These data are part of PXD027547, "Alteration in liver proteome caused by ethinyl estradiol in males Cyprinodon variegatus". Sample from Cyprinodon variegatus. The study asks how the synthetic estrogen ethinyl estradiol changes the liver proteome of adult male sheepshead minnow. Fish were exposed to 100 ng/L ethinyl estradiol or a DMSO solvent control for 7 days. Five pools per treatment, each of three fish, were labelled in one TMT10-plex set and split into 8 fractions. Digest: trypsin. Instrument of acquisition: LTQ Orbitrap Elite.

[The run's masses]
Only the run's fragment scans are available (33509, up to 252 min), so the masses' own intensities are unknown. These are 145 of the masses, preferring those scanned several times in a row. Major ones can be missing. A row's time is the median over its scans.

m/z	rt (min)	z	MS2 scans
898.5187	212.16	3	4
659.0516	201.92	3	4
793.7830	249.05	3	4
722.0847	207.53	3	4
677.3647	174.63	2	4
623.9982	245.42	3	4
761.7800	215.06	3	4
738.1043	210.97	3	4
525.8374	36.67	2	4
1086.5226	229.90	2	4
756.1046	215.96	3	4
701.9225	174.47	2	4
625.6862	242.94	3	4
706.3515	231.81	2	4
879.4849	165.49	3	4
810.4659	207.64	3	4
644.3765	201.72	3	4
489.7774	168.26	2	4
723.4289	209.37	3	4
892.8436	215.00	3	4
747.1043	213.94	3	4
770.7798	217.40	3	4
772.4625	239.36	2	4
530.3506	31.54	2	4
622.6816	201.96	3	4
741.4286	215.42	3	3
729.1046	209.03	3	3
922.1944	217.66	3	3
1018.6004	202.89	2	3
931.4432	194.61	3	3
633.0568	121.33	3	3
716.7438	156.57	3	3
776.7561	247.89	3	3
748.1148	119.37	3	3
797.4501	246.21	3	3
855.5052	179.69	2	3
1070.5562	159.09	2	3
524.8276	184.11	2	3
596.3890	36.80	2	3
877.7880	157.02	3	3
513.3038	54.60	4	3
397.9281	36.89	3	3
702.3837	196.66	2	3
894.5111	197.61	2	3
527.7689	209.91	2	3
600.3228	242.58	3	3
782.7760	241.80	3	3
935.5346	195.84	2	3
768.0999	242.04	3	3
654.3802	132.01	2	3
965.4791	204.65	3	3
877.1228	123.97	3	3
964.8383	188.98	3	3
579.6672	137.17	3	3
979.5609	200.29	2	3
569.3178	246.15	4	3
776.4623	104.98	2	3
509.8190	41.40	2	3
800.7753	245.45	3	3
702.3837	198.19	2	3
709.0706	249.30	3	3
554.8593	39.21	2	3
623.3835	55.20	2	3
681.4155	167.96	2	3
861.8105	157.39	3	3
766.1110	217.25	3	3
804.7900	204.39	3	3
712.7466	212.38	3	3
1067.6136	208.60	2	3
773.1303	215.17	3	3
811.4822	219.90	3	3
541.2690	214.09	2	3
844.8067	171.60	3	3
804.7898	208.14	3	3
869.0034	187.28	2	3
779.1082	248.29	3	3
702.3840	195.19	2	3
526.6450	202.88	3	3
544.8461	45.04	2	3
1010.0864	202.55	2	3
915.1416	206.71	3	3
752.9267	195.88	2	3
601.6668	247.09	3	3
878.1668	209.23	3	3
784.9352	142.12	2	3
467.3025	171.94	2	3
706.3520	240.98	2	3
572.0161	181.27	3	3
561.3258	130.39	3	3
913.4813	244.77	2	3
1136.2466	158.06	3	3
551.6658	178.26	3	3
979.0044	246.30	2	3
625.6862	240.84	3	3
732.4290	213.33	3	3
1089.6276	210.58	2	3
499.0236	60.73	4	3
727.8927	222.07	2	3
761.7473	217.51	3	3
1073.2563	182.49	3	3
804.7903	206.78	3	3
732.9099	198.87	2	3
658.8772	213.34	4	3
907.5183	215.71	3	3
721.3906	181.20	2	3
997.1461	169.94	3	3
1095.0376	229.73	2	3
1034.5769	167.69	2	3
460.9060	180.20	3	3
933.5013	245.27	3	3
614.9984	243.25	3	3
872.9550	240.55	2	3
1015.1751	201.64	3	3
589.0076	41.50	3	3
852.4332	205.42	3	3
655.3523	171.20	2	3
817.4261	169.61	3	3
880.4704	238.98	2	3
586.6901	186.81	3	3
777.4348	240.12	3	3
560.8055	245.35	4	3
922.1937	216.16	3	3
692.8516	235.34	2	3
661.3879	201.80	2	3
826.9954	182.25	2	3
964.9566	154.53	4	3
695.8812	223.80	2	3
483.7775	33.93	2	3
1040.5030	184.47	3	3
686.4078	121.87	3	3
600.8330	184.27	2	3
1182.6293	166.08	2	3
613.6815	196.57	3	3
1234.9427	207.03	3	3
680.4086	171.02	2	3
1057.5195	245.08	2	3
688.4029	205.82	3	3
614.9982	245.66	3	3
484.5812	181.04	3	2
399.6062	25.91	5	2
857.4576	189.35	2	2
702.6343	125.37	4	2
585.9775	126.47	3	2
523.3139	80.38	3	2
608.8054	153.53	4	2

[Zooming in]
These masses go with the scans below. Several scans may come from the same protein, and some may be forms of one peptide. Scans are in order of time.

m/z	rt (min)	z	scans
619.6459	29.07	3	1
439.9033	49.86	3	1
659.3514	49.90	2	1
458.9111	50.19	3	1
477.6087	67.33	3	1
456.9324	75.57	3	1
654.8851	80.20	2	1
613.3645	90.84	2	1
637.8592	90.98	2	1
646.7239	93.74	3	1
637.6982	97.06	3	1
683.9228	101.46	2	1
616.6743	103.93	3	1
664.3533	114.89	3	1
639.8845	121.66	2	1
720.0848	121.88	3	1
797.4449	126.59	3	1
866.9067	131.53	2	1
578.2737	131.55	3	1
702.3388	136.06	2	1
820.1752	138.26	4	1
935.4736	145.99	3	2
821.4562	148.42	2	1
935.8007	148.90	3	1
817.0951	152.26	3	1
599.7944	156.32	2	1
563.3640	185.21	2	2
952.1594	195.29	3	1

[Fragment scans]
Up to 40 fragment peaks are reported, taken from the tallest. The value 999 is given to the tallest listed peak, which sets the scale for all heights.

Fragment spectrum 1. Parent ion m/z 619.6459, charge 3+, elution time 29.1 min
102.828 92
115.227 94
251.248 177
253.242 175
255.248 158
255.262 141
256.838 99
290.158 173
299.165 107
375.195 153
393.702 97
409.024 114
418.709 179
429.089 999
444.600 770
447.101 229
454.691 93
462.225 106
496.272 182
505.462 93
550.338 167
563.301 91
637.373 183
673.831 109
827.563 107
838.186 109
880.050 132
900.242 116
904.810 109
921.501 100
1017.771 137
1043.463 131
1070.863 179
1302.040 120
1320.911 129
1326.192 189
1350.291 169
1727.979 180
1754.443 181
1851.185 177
Peaks accounted for:
mz,ion
550.338,y3+ +SSK(+229.16)
637.373,y4+ +S
496.272,b2+ +(+229.16)-EH
299.165,b3++ +T
290.158,b3-H2O++
Peptide matches: {"(+229.16)-EHTTSSSSSSSSSK(+229.16)": 0.90}

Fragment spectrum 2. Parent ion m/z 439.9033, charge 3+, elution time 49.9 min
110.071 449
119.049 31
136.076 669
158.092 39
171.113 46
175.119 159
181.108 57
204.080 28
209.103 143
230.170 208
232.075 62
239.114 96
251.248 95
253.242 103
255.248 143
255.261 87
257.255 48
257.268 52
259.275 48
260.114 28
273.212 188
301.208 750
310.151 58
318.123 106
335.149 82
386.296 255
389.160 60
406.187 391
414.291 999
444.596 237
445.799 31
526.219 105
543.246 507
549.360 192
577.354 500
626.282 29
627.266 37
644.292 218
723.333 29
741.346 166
Peaks accounted for:
mz,ion
175.119,y1+ +R
335.149,y2+ +C(+57.02)
406.187,y3+ +A
543.246,y4+ +H
644.292,y5+ +T
741.346,y6+ +P
301.208,b1+ +(+229.16)-A
414.291,b2+ +L
577.354,b3+ +Y
158.092,y1-NH3+
318.123,y2-NH3+
389.160,y3-NH3+
526.219,y4-NH3+
626.282,y5-H2O+
627.266,y5-NH3+
723.333,y6-H2O+
273.212,a1+
386.296,a2+
549.360,a3+
181.108,internal HA-CO
204.080,internal AC(+57.02)-CO
209.103,internal HA
232.075,internal AC(+57.02)
239.114,internal TH
310.151,internal THA
110.071,imm H
136.076,imm Y
230.170,whole tag
Peptide matches: {"(+229.16)-ALYPTHAC(+57.02)R": 0.99}

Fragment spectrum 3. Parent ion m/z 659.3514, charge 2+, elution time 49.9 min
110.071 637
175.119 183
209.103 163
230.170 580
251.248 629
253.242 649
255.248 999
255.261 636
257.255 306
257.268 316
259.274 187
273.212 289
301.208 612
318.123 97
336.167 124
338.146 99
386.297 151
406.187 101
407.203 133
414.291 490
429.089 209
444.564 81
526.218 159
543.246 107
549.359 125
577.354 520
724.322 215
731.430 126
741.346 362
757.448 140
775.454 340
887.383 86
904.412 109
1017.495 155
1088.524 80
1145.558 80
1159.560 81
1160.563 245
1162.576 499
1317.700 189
Same neutral mass as scan 2, in a different charge state and at about the same time. Shared peaks include scan 2's b1+, b2+, b3+, y1+, y3+, y4+ and y6+.
Peaks accounted for:
mz,ion
175.119,y1+ +R
406.187,y3+ +AC(+57.02)
543.246,y4+ +H
741.346,y6+ +PT
904.412,y7+ +Y
1017.495,y8+ +L
301.208,b1+ +(+229.16)-A
414.291,b2+ +L
577.354,b3+ +Y
775.454,b5+ +PT
318.123,y2-NH3+
526.218,y4-NH3+
724.322,y6-NH3+
887.383,y7-NH3+
757.448,b5-H2O+
273.212,a1+
386.297,a2+
549.359,a3+
1317.700,parent+
209.103,internal HA
336.167,internal PTH
407.203,internal PTHA
110.071,imm H
230.170,whole tag
Peptide matches: {"(+229.16)-ALYPTHAC(+57.02)R": 0.99}

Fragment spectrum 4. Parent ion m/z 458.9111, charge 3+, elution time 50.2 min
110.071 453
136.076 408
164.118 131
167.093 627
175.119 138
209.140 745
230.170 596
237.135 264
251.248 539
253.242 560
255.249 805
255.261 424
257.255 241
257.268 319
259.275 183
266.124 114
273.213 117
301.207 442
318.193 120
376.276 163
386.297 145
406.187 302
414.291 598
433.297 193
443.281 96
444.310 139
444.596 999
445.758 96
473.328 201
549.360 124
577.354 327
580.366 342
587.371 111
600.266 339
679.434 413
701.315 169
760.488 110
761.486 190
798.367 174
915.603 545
Relative to scan 3, this peptide measures about 57.02 Da heavier. Recurring here: scan 3's b1+, b2+, b3+, y1+ and y3+. Shifted by that mass: scan 3's y4+ to 600.266, y6+ to 798.367.
Peaks accounted for:
mz,ion
175.119,y1+ +R
406.187,y3+ +AC(+57.02)
600.266,y4+ +H(+57.02)
701.315,y5+ +T
798.367,y6+ +P
301.207,b1+ +(+229.16)-A
414.291,b2+ +L
577.354,b3+ +Y
273.213,a1+
386.297,a2+
549.360,a3+
110.071,imm H
136.076,imm Y
230.170,whole tag
Peptide matches: {"(+229.16)-ALYPTH(+57.02)AC(+57.02)R": 0.90}

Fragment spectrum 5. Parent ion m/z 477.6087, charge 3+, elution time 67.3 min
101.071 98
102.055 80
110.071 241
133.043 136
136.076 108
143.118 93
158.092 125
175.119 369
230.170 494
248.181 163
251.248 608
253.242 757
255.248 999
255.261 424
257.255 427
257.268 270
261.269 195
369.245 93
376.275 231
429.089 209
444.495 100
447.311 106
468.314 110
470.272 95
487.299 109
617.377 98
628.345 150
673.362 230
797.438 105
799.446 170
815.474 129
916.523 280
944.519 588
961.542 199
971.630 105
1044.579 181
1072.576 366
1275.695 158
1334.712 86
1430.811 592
Peaks accounted for:
mz,ion
175.119,y1+ +R
487.299,y4+ +QLA
673.362,y6+ +GE
815.474,b5+
944.519,b6+ +E
1072.576,b7+ +Q
158.092,y1-NH3+
470.272,y4-NH3+
468.314,b2-NH3+
628.345,b3-NH3+
617.377,a3+
916.523,a6+
1044.579,a7+
1430.811,parent+
101.071,imm Q
102.055,imm E
133.043,imm C(cam)
230.170,whole tag
Peptide matches: {"(+229.16)-RVC(+57.02)LGEQLAR": 0.99}

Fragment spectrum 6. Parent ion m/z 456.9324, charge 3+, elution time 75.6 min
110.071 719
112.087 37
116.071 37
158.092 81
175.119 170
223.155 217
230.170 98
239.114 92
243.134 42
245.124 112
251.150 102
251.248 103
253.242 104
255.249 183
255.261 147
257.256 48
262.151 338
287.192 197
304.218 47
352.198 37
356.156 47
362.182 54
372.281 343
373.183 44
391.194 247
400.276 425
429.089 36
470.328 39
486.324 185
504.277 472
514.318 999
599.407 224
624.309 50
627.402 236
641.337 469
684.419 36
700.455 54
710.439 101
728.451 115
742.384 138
Peaks accounted for:
mz,ion
175.119,y1+ +R
262.151,y2+ +S
391.194,y3+ +E
504.277,y4+ +I
641.337,y5+ +H
742.384,y6+ +T
287.192,b1+ +(+229.16)-G
400.276,b2+ +I
514.318,b3+ +N
627.402,b4+ +L
728.451,b5+ +T
158.092,y1-NH3+
245.124,y2-NH3+
373.183,y3-H2O+
624.309,y5-NH3+
710.439,b5-H2O+
372.281,a2+
486.324,a3+
599.407,a4+
700.455,a5+
223.155,internal HI-CO
239.114,internal TH
243.134,internal IE
251.150,internal HI
352.198,internal LTH
110.071,imm H
112.087,imm R-NH3
230.170,whole tag
Peptide matches: {"(+229.16)-GINLTHIESR": 0.99}

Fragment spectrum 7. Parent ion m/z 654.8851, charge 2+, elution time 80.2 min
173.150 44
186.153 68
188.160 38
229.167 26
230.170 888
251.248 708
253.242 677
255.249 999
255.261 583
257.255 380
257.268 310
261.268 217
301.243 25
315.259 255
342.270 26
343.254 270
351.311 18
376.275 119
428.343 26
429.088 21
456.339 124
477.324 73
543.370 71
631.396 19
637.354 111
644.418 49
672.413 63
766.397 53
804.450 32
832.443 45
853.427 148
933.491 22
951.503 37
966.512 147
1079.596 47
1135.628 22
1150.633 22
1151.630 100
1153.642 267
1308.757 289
Peaks accounted for:
mz,ion
376.275,y1+ +K(+229.16)
477.324,y2+ +T
637.354,y3+ +C(+57.02)
766.397,y4+ +E
853.427,y5+ +S
966.512,y6+ +I
343.254,b1+ +(+229.16)-I
456.339,b2+ +I
543.370,b3+ +S
672.413,b4+ +E
832.443,b5+ +C(+57.02)
933.491,b6+ +T
315.259,a1+
428.343,a2+
644.418,a4+
804.450,a5+
1308.757,parent+
230.170,whole tag
Peptide matches: {"(+229.16)-IISEC(+57.02)TK(+229.16)": 0.99}

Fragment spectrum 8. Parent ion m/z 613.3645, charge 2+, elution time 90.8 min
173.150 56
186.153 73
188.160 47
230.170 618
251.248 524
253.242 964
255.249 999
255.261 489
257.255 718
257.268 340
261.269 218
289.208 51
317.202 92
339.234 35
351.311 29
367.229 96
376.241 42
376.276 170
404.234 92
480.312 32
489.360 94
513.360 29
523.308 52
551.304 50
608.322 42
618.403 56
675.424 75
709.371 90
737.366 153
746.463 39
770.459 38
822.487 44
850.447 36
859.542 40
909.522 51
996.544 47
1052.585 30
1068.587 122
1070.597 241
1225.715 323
Peaks accounted for:
mz,ion
376.276,y1+ +K(+229.16)
489.360,y2+ +L
618.403,y3+ +E
675.424,y4+ +G
822.487,y5+ +F
909.522,y6+ +S
317.202,b1+ +(+229.16)-S
404.234,b2+ +S
551.304,b3+ +F
608.322,b4+ +G
737.366,b5+ +E
850.447,b6+ +L
289.208,a1+
376.241,a2+
523.308,a3+
709.371,a5+
1225.715,parent+
230.170,whole tag
Peptide matches: {"(+229.16)-SSFGELK(+229.16)": 0.99}

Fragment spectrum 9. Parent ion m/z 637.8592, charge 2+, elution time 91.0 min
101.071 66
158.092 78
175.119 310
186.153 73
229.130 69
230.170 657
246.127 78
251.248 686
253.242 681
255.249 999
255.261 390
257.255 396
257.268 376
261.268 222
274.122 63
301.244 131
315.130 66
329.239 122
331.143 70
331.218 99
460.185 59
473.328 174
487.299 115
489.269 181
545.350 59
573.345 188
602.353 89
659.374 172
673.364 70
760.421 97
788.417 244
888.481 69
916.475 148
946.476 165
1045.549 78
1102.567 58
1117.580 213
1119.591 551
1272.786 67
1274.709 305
Relative to scan 5, the neutral mass is about 156.10 Da lighter. The peaks in common include that scan's y1+, y4+ and y6+. Shifted by that mass: that scan's b5+ to 659.374 (b4+ here), b6+ to 788.417 (b5+ here), b7+ to 916.475 (b6+ here).
Peaks accounted for:
mz,ion
175.119,y1+ +R
487.299,y4+ +QLA
673.364,y6+ +GE
946.476,y8+ +C(+57.02)L
329.239,b1+ +(+229.16)-V
489.269,b2+ +C(+57.02)
602.353,b3+ +L
659.374,b4+ +G
788.417,b5+ +E
916.475,b6+ +Q
158.092,y1-NH3+
229.130,y2-NH3+
301.244,a1+
760.421,a5+
888.481,a6+
1274.709,parent+
315.130,internal GEQ
331.143,internal C(+57.02)LG
460.185,internal C(+57.02)LGE
101.071,imm Q
230.170,whole tag
Peptide matches: {"(+229.16)-VC(+57.02)LGEQLAR": 0.99}

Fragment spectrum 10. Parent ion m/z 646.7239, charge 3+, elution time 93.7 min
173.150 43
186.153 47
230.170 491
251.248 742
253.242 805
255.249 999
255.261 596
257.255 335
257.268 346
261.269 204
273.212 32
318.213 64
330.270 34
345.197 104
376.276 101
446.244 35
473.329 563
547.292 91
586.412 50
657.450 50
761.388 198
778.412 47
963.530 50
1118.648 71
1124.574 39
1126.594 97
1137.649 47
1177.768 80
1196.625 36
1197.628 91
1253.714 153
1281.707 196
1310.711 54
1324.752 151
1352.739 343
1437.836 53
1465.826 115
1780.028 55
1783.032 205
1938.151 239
Peaks accounted for:
mz,ion
376.276,y1+ +K(+229.16)
473.329,y2+ +P
586.412,y3+ +I
657.450,y4+ +A
1177.768,y6+ +K(+229.16)Y
345.197,b1+ +(+229.16)-D
446.244,b2+ +T
547.292,b3+ +T
761.388,b5+ +VD
1118.648,b6+ +K(+229.16)
1281.707,b7+ +Y
1352.739,b8+ +A
1465.826,b9+ +I
1253.714,a7+
1324.752,a8+
1437.836,a9+
1938.151,parent+
230.170,whole tag
Peptide matches: {"(+229.16)-DTTVDK(+229.16)YAIPK(+229.16)": 0.99}

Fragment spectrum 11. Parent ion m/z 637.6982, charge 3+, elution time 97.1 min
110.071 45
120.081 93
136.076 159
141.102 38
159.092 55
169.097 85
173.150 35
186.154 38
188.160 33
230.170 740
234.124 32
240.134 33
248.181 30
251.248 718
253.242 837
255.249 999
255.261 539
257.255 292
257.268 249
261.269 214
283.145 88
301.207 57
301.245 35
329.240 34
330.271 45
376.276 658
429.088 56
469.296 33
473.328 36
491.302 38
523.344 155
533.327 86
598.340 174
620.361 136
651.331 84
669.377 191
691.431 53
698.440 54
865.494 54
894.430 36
Peaks accounted for:
mz,ion
376.276,y1+ +K(+229.16)
301.207,b1+ +(+229.16)-A
469.296,b3+ +PA
598.340,b4+ +E
669.377,b5+ +A
865.494,b7+ +PV
230.170,whole tag
Peptide matches: {"(+229.16)-APAEAPVPAAC(+57.02)TGIK(+229.16)": 0.80}

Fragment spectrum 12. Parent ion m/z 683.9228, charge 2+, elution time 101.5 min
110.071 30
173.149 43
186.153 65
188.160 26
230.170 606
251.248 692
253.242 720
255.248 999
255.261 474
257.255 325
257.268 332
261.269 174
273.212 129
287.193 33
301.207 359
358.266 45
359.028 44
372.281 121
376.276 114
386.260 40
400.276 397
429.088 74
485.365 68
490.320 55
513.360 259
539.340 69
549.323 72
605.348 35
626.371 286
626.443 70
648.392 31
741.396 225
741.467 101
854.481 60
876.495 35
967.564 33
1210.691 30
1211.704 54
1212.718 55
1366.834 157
Peaks accounted for:
mz,ion
376.276,y1+ +K(+229.16)
539.340,y2+ +Y
626.371,y3+ +S
741.396,y4+ +N(+0.98)
854.481,y5+ +I
967.564,y6+ +I
301.207,b1+ +(+229.16)-A
400.276,b2+ +V
513.360,b3+ +I
626.443,b4+ +I
741.467,b5+ +N(+0.98)
358.266,y1-H2O+
273.212,a1+
372.281,a2+
485.365,a3+
1366.834,parent+
230.170,whole tag
Peptide matches: {"(+229.16)-AVIIN(+0.98)SYK(+229.16)": 0.99}

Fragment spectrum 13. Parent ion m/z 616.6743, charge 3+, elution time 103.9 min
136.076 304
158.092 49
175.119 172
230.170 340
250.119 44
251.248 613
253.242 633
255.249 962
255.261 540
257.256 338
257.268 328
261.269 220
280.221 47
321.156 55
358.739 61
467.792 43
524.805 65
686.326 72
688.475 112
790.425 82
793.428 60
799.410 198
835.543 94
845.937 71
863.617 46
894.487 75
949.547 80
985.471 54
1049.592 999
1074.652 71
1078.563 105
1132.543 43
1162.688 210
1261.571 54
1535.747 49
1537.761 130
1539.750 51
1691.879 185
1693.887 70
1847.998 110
Peaks accounted for:
mz,ion
175.119,y1+ +R
686.326,y5+
799.410,y6+ +I
985.471,y8+ +AD
1132.543,y9+ +F
358.739,b2++ +(+229.16)-K(+229.16)E
467.792,b4++ +FA
1162.688,b6+ +DI
158.092,y1-NH3+
321.156,y2-NH3+
688.475,a2+
835.543,a3+
1847.998,parent+
136.076,imm Y
230.170,whole tag
Peptide matches: {"(+229.16)-K(+229.16)EFADIAYNYR": 0.99}

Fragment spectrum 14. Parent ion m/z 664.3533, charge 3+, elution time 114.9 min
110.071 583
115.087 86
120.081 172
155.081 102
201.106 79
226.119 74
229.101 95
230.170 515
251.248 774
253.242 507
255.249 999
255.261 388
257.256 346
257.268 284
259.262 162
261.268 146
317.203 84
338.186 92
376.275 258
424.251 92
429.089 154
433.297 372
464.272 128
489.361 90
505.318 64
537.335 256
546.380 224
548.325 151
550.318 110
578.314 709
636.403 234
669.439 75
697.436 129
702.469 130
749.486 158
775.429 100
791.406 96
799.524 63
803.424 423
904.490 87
Peaks accounted for:
mz,ion
376.275,y1+ +K(+229.16)
433.297,y2+ +G
791.406,y5+ +DEN
904.490,y6+ +L
317.203,b1+ +(+229.16)-S
464.272,b2+ +F
578.314,b3+ +N
803.424,b5+ +PQ
550.318,a3+
775.429,a5+
110.071,imm H
120.081,imm F
230.170,whole tag
Peptide matches: {"(+229.16)-SFNPQHFLDENGK(+229.16)": 0.99}

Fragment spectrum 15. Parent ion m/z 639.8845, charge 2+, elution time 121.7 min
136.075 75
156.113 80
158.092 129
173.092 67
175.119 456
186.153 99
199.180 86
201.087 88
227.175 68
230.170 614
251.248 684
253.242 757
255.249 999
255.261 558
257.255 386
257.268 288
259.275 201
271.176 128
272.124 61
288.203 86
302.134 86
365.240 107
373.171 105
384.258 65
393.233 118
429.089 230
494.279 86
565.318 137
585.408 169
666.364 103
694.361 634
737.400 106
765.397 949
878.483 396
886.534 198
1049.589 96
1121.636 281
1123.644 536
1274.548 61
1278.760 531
Peaks accounted for:
mz,ion
175.119,y1+ +R
288.203,y2+ +L
585.408,y5+ +ALL
886.534,y8+ +TAE
393.233,b1+ +(+229.16)-Y
494.279,b2+ +T
565.318,b3+ +A
694.361,b4+ +E
765.397,b5+ +A
878.483,b6+ +L
158.092,y1-NH3+
271.176,y2-NH3+
384.258,y3-NH3+
365.240,a1+
666.364,a4+
737.400,a5+
1278.760,parent+
272.124,internal AEA
302.134,internal TAE
373.171,internal TAEA
136.075,imm Y
230.170,whole tag
Peptide matches: {"(+229.16)-YTAEALLLR": 0.99}

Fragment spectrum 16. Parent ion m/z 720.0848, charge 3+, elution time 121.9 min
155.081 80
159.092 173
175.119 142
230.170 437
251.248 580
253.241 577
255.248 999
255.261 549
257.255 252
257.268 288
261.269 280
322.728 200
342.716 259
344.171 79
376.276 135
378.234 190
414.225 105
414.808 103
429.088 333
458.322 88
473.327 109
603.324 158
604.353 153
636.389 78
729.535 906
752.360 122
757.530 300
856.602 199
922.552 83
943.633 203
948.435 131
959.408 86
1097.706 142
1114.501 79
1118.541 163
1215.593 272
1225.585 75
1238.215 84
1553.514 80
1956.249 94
Peaks accounted for:
mz,ion
175.119,y1+ +R
603.324,y4+ +ELW
948.435,y7+ +TED
1118.541,y9+ +GL
1215.593,y10+ +P
322.728,b2++ +(+229.16)-K(+229.16)G
757.530,b3+ +I
856.602,b4+ +V
943.633,b5+ +S
1097.706,b7+ +PG
344.171,y2-NH3+
729.535,a3+
159.092,imm W
230.170,whole tag
Peptide matches: {"(+229.16)-K(+229.16)GIVSPGLTEDELWR": 0.99}

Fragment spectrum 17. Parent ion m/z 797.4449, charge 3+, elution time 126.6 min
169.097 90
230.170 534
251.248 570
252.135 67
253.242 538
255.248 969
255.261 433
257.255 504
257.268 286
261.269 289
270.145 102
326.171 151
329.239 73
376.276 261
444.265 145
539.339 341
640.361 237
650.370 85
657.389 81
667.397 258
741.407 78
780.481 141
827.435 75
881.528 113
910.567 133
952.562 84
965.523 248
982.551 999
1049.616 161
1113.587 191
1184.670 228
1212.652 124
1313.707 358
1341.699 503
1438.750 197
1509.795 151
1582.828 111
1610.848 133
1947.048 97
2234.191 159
Peaks accounted for:
mz,ion
376.276,y1+ +K(+229.16)
539.339,y2+ +Y
667.397,y3+ +Q
780.481,y4+ +L
881.528,y5+ +T
952.562,y6+ +A
1049.616,y7+ +P
1947.048,y15+
329.239,b1+ +(+229.16)-V
650.370,y3-NH3+
965.523,y15-NH3++
230.170,whole tag
Peptide matches: {"(+229.16)-VNGRPLDMVEPATLQYK(+229.16) isolated at M+1": 0.90}

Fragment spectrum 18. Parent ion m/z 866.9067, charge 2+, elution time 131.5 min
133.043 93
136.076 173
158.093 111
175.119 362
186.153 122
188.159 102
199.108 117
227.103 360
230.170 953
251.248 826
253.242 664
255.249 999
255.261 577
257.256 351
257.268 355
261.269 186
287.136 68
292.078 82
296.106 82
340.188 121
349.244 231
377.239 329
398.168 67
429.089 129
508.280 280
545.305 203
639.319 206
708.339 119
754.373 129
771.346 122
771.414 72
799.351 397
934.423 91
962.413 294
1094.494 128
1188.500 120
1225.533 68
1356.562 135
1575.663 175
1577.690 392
Peaks accounted for:
mz,ion
175.119,y1+ +R
545.305,y4+ +IQE
1094.494,y8+
1225.533,y9+ +M
377.239,b1+ +(+229.16)-F
508.280,b2+ +M
639.319,b3+ +M
799.351,b4+ +C(+57.02)
962.413,b5+ +Y
1188.500,b7+ +PE
158.093,y1-NH3+
287.136,y2-NH3+
754.373,y6-NH3+
349.244,a1+
934.423,a5+
340.188,internal PEI
133.043,imm C(cam)
136.076,imm Y
230.170,whole tag
Peptide matches: {"(+229.16)-FMMC(+57.02)YPEIQER": 0.99}

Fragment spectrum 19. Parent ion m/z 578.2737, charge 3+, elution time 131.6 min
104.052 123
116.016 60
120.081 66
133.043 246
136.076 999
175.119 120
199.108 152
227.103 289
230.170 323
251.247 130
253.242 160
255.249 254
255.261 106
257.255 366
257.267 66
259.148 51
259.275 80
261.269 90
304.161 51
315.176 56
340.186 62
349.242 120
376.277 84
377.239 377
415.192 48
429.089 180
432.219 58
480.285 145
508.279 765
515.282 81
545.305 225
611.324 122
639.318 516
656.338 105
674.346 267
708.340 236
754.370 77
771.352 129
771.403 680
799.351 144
Same neutral mass as scan 18, in a different charge state and at about the same time. The peaks in common include that scan's b1+, b2+, b3+, b4+, y1+ and y4+.
Peaks accounted for:
mz,ion
175.119,y1+ +R
304.161,y2+ +E
432.219,y3+ +Q
545.305,y4+ +I
674.346,y5+ +E
771.403,y6+ +P
377.239,b1+ +(+229.16)-F
508.279,b2+ +M
639.318,b3+ +M
799.351,b4+ +C(+57.02)
415.192,y3-NH3+
656.338,y5-H2O+
754.370,y6-NH3+
349.242,a1+
480.285,a2+
611.324,a3+
771.352,a4+
199.108,internal PE-CO
227.103,internal PE
340.186,internal PEI
104.052,imm M
120.081,imm F
133.043,imm C(cam)
136.076,imm Y
230.170,whole tag
Peptide matches: {"(+229.16)-FMMC(+57.02)YPEIQER": 0.99}

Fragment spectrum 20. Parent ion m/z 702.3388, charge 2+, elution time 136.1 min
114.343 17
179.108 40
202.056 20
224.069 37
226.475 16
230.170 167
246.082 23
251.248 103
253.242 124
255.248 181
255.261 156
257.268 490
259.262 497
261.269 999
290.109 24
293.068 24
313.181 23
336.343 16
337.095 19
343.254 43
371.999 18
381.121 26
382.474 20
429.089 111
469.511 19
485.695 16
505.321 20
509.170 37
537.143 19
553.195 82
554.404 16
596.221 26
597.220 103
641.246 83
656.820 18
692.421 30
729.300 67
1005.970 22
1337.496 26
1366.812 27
Peaks accounted for: no ion series assigned
Peptide matches: no confident match

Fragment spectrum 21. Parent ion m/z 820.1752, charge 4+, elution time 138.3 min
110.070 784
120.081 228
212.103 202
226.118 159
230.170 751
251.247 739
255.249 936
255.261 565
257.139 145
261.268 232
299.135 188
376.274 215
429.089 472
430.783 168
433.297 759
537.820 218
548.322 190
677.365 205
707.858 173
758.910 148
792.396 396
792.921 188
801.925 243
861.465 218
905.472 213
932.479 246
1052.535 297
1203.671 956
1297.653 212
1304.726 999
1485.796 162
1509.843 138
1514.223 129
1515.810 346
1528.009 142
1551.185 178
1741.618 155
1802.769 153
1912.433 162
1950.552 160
Peaks accounted for:
mz,ion
376.274,y1+ +K(+229.16)
433.297,y2+ +G
548.322,y3+ +N(+0.98)
677.365,y4+ +E
792.396,y5+ +D
905.472,y6+ +L
1052.535,y7+ +F
707.858,y10++ +PQH
537.820,b5++
1203.671,b6+ +E
1304.726,b7+ +T
1515.810,b9+ +PN
801.925,b10++ +S
932.479,b12++ +FN
792.921,b10-H2O++
212.103,internal PN
226.118,internal PQ
299.135,internal PNS
110.070,imm H
120.081,imm F
230.170,whole tag
Peptide matches: {"(+229.16)-DK(+229.16)SVWETPNSFNPQHFLDEN(+0.98)GK(+229.16)": 0.99}

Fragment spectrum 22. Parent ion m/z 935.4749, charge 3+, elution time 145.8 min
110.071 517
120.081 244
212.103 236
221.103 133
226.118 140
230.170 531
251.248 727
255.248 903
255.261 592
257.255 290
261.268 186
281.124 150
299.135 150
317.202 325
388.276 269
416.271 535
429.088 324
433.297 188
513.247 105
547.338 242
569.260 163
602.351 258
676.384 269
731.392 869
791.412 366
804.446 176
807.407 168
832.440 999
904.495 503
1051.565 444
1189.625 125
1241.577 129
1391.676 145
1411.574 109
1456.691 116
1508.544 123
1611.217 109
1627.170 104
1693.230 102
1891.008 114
Compared with scan 14, the neutral mass is about 813.36 Da heavier. Recurring here: that scan's b1+, y2+, y5+ and y6+. Moved by the same mass: scan 14's b3+ to 1391.676 (b10+ here).
Peaks accounted for:
mz,ion
433.297,y2+ +GK(+229.16)
547.338,y3+ +N
676.384,y4+ +E
791.412,y5+ +D
904.495,y6+ +L
1051.565,y7+ +F
317.202,b1+ +(+229.16)-S
416.271,b2+ +V
602.351,b3+ +W
731.392,b4+ +E
832.440,b5+ +T
1391.676,b10+
388.276,a2+
804.446,a5+
212.103,internal PN
226.118,internal PQ
281.124,internal PNS-H2O
299.135,internal PNS
513.247,internal HFLD
110.071,imm H
120.081,imm F
230.170,whole tag
Peptide matches: {"(+229.16)-SVWETPNSFNPQHFLDENGK(+229.16)": 0.99}

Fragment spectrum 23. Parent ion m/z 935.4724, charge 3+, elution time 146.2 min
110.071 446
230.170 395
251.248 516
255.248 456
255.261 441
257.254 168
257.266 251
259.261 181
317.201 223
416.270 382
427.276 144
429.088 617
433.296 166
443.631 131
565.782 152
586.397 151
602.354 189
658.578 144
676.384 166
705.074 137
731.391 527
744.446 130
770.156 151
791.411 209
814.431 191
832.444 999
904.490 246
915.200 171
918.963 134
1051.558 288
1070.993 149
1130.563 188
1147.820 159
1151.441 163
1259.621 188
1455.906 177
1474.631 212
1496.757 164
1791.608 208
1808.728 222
The same precursor as scan 22 and at about the same time. Recurring here: scan 22's b3+, b4+, b5+, y2+, y4+, y5+, y6+ and y7+.
Peaks accounted for:
mz,ion
433.296,y2+ +GK(+229.16)
676.384,y4+ +EN
791.411,y5+ +D
904.490,y6+ +L
1051.558,y7+ +F
317.201,b1+ +(+229.16)-S
416.270,b2+ +V
602.354,b3+ +W
731.391,b4+ +E
832.444,b5+ +T
1130.563,b8+ +PNS
814.431,b5-H2O+
1259.621,b9-H2O+
110.071,imm H
230.170,whole tag
Peptide matches: {"(+229.16)-SVWETPNSFNPQHFLDENGK(+229.16)": 0.99}

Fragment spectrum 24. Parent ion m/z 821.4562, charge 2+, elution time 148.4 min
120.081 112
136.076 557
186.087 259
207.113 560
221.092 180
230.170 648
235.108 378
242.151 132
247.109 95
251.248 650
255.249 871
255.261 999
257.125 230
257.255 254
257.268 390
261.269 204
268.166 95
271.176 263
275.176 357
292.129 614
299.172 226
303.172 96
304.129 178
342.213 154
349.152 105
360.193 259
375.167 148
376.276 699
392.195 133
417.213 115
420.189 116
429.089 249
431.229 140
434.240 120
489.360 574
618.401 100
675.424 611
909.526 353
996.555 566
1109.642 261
Against scan 8, the neutral mass is about 416.18 Da heavier. Shared peaks include scan 8's y1+, y2+, y3+, y4+ and y6+.
Peaks accounted for:
mz,ion
376.276,y1+ +K(+229.16)
489.360,y2+ +L
618.401,y3+ +E
675.424,y4+ +G
909.526,y6+ +SF
996.555,y7+ +S
1109.642,y8+ +L
235.108,b2+ +AY
292.129,b3+ +G
420.189,b5+ +AG
207.113,a2+
392.195,a5+
186.087,internal GAG
221.092,internal YG
242.151,internal AGL
299.172,internal GAGL
349.152,internal YGAG
120.081,imm F
136.076,imm Y
230.170,whole tag
Peptide matches: {"AYGAGLLSSFGELK(+229.16)": 0.99}

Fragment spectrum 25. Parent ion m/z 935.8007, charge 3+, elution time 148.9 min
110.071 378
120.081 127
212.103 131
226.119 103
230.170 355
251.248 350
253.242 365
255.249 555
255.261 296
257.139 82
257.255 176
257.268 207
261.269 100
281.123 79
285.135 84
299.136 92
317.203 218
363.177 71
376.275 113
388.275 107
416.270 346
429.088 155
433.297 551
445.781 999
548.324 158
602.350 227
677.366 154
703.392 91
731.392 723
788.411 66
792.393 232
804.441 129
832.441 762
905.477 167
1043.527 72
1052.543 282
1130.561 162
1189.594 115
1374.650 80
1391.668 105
Against scan 22, the neutral mass is about 0.98 Da heavier. Shared peaks include that scan's b1+, b2+, b3+, b4+, b5+, b10+ and y2+. Shifted by that mass: scan 22's y3+ to 548.324, y4+ to 677.366, y5+ to 792.393, y6+ to 905.477, y7+ to 1052.543.
Peaks accounted for:
mz,ion
376.275,y1+ +K(+229.16)
433.297,y2+ +G
548.324,y3+ +N(+0.98)
677.366,y4+ +E
792.393,y5+ +D
905.477,y6+ +L
1052.543,y7+ +F
1189.594,y8+ +H
317.203,b1+ +(+229.16)-S
416.270,b2+ +V
602.350,b3+ +W
731.392,b4+ +E
832.441,b5+ +T
1043.527,b7+ +PN
1130.561,b8+ +S
1391.668,b10+ +FN
1374.650,b10-NH3+
388.275,a2+
703.392,a4+
804.441,a5+
212.103,internal PN
226.119,internal PQ
257.139,internal HF-CO
281.123,internal PNS-H2O
285.135,internal HF
299.136,internal PNS
363.177,internal PQH
110.071,imm H
120.081,imm F
230.170,whole tag
Peptide matches: {"(+229.16)-SVWETPNSFNPQHFLDEN(+0.98)GK(+229.16)": 0.99}

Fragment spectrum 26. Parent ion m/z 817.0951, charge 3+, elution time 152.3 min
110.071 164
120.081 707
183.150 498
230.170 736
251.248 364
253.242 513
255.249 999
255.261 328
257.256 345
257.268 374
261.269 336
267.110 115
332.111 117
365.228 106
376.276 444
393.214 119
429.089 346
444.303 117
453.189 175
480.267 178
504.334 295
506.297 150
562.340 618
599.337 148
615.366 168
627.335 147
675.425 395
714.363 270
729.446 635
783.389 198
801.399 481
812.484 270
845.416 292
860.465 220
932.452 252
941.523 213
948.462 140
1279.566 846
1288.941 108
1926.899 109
Peaks accounted for:
mz,ion
376.276,y1+ +K(+229.16)
504.334,y2+ +Q
729.446,y4+ +PQ
365.228,y4++
480.267,b2+ +(+229.16)-SY
627.335,b3+ +F
714.363,b4+ +S
801.399,b5+ +S
948.462,b6+ +F
1279.566,b9+ +TDD
615.366,y3-NH3+
783.389,b5-H2O+
599.337,a3+
332.111,internal TDD
120.081,imm F
230.170,whole tag
Peptide matches: {"(+229.16)-SYFSSFTDDIISQPQQK(+229.16)": 0.99}

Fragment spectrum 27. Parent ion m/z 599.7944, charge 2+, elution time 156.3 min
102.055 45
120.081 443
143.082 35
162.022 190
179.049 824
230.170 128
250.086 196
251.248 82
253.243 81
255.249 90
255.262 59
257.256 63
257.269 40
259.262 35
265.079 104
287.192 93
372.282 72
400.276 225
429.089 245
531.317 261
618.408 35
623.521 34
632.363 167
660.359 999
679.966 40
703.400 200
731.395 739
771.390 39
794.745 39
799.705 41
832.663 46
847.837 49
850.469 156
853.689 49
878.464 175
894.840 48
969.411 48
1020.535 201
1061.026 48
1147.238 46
Peaks accounted for:
mz,ion
179.049,y1+ +C(+57.02)
250.086,y2+ +A
287.192,b1+ +(+229.16)-G
400.276,b2+ +L
531.317,b3+ +M
660.359,b4+ +E
731.395,b5+ +A
878.464,b6+ +F
1020.535,b8+ +AA
372.282,a2+
632.363,a4+
703.400,a5+
850.469,a6+
143.082,internal AA
102.055,imm E
120.081,imm F
230.170,whole tag
Peptide matches: {"(+229.16)-GLMEAFAAC(+57.02)": 0.99}

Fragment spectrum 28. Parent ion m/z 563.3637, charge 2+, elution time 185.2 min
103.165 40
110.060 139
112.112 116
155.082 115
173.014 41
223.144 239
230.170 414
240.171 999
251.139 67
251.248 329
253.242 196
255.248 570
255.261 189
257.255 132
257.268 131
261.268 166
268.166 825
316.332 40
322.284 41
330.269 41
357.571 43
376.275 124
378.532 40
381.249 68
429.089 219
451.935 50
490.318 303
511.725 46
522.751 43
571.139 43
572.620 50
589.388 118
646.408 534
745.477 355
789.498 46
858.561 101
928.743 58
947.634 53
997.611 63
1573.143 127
Peaks accounted for: no ion series assigned
Peptide matches: no reliable match

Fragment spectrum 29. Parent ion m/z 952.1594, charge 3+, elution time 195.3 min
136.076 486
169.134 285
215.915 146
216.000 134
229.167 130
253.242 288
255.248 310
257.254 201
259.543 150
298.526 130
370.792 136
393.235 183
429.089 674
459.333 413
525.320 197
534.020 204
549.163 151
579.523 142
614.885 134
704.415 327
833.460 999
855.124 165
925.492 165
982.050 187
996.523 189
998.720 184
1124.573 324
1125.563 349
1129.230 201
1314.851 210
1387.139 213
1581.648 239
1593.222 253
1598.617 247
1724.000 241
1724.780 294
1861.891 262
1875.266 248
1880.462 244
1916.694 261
Peaks accounted for:
mz,ion
925.492,y6+
1125.563,y8+ +AE
393.235,b1+ +(+229.16)-Y
704.415,b4+ +PIT
833.460,b5+ +E
996.523,b6+ +Y
1124.573,b7+ +Q
136.076,imm Y
Peptide matches: {"(+229.16)-YPITEYQPVYFVAESFEDAK(+229.16)": 0.90}

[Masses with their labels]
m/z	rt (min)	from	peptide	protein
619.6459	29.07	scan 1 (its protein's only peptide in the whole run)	(+229.16)-EHTTSSSSSSSSSK(+229.16)	CWC15 spliceosome associated protein homolog (A0A3Q2D1E1) (rests on one peptide)
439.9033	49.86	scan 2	(+229.16)-ALYPTHAC(+57.02)R	Phenylalanine-4-hydroxylase (A0A3Q2D4E9)
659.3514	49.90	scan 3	(+229.16)-ALYPTHAC(+57.02)R	Phenylalanine-4-hydroxylase (A0A3Q2D4E9)
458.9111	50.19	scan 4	(+229.16)-ALYPTH(+57.02)AC(+57.02)R	Phenylalanine-4-hydroxylase (A0A3Q2D4E9)
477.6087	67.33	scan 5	(+229.16)-RVC(+57.02)LGEQLAR	Cytochrome P450 2J2-like (A0A3Q2CA23)
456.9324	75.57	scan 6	(+229.16)-GINLTHIESR	Phenylalanine-4-hydroxylase (A0A3Q2D4E9)
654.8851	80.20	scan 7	(+229.16)-IISEC(+57.02)TK(+229.16)	Mitochondrial import receptor subunit TOM70 (A0A3Q2E7Z0)
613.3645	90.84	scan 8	(+229.16)-SSFGELK(+229.16)	Phenylalanine-4-hydroxylase (A0A3Q2D4E9)
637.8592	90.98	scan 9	(+229.16)-VC(+57.02)LGEQLAR	Cytochrome P450 2J2-like (A0A3Q2CA23)
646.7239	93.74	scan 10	(+229.16)-DTTVDK(+229.16)YAIPK(+229.16)	Cytochrome P450 2J2-like (A0A3Q2CA23)
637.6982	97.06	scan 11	(+229.16)-APAEAPVPAAC(+57.02)TGIK(+229.16) (uncertain)	Si:dkey-16p21.8 (A0A3Q2DLT2), if the peptide is right
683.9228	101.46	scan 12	(+229.16)-AVIIN(+0.98)SYK(+229.16)	Cytochrome P450 2J2-like (A0A3Q2CA23)
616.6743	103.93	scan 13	(+229.16)-K(+229.16)EFADIAYNYR	Phenylalanine-4-hydroxylase (A0A3Q2D4E9)
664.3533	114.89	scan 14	(+229.16)-SFNPQHFLDENGK(+229.16)	Cytochrome P450 2J2-like (A0A3Q2CA23)
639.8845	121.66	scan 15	(+229.16)-YTAEALLLR	Mitochondrial import receptor subunit TOM70 (A0A3Q2E7Z0)
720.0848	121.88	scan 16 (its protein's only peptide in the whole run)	(+229.16)-K(+229.16)GIVSPGLTEDELWR	Sidoreflexin (A0A3Q2D955) (rests on one peptide)
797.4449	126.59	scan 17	(+229.16)-VNGRPLDMVEPATLQYK(+229.16) isolated at M+1	Small ribosomal subunit protein uS9 (A0A3Q2EBC2)
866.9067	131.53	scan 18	(+229.16)-FMMC(+57.02)YPEIQER	Cytochrome P450 2J2-like (A0A3Q2CA23)
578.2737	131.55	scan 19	(+229.16)-FMMC(+57.02)YPEIQER	Cytochrome P450 2J2-like (A0A3Q2CA23)
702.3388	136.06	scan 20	unlabelled	-
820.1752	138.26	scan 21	(+229.16)-DK(+229.16)SVWETPNSFNPQHFLDEN(+0.98)GK(+229.16)	Cytochrome P450 2J2-like (A0A3Q2CA23)
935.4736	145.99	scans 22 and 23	(+229.16)-SVWETPNSFNPQHFLDENGK(+229.16)	Cytochrome P450 2J2-like (A0A3Q2CA23)
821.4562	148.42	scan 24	AYGAGLLSSFGELK(+229.16)	Phenylalanine-4-hydroxylase (A0A3Q2D4E9)
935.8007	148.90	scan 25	(+229.16)-SVWETPNSFNPQHFLDEN(+0.98)GK(+229.16)	Cytochrome P450 2J2-like (A0A3Q2CA23)
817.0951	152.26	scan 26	(+229.16)-SYFSSFTDDIISQPQQK(+229.16)	Mitochondrial import receptor subunit TOM70 (A0A3Q2E7Z0)
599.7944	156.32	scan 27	(+229.16)-GLMEAFAAC(+57.02)	Si:dkey-16p21.8 (A0A3Q2DLT2)
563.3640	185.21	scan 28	unlabelled	-
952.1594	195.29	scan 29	(+229.16)-YPITEYQPVYFVAESFEDAK(+229.16)	Phenylalanine-4-hydroxylase (A0A3Q2D4E9)

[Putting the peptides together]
- Scans 2, 3, 4, 6, 8, 13, 24 and 29: 6 peptides of Phenylalanine-4-hydroxylase (A0A3Q2D4E9). These scans cover residues 84-93, 184-194, 221-229, 367-380 and 402-421 of its 477 residues.
- Scans 5, 9, 10, 12, 14, 18, 19, 21, 22, 23 and 25: 8 peptides of Cytochrome P450 2J2-like (A0A3Q2CA23). These scans cover residues 85-92, 322-332, 383-393, 407-428 and 443-452 of its 498 residues.
- Scans 7, 15 and 26: 3 peptides of Mitochondrial import receptor subunit TOM70 (A0A3Q2E7Z0). These scans cover residues 229-245, 283-289 and 297-305 of its 578 residues.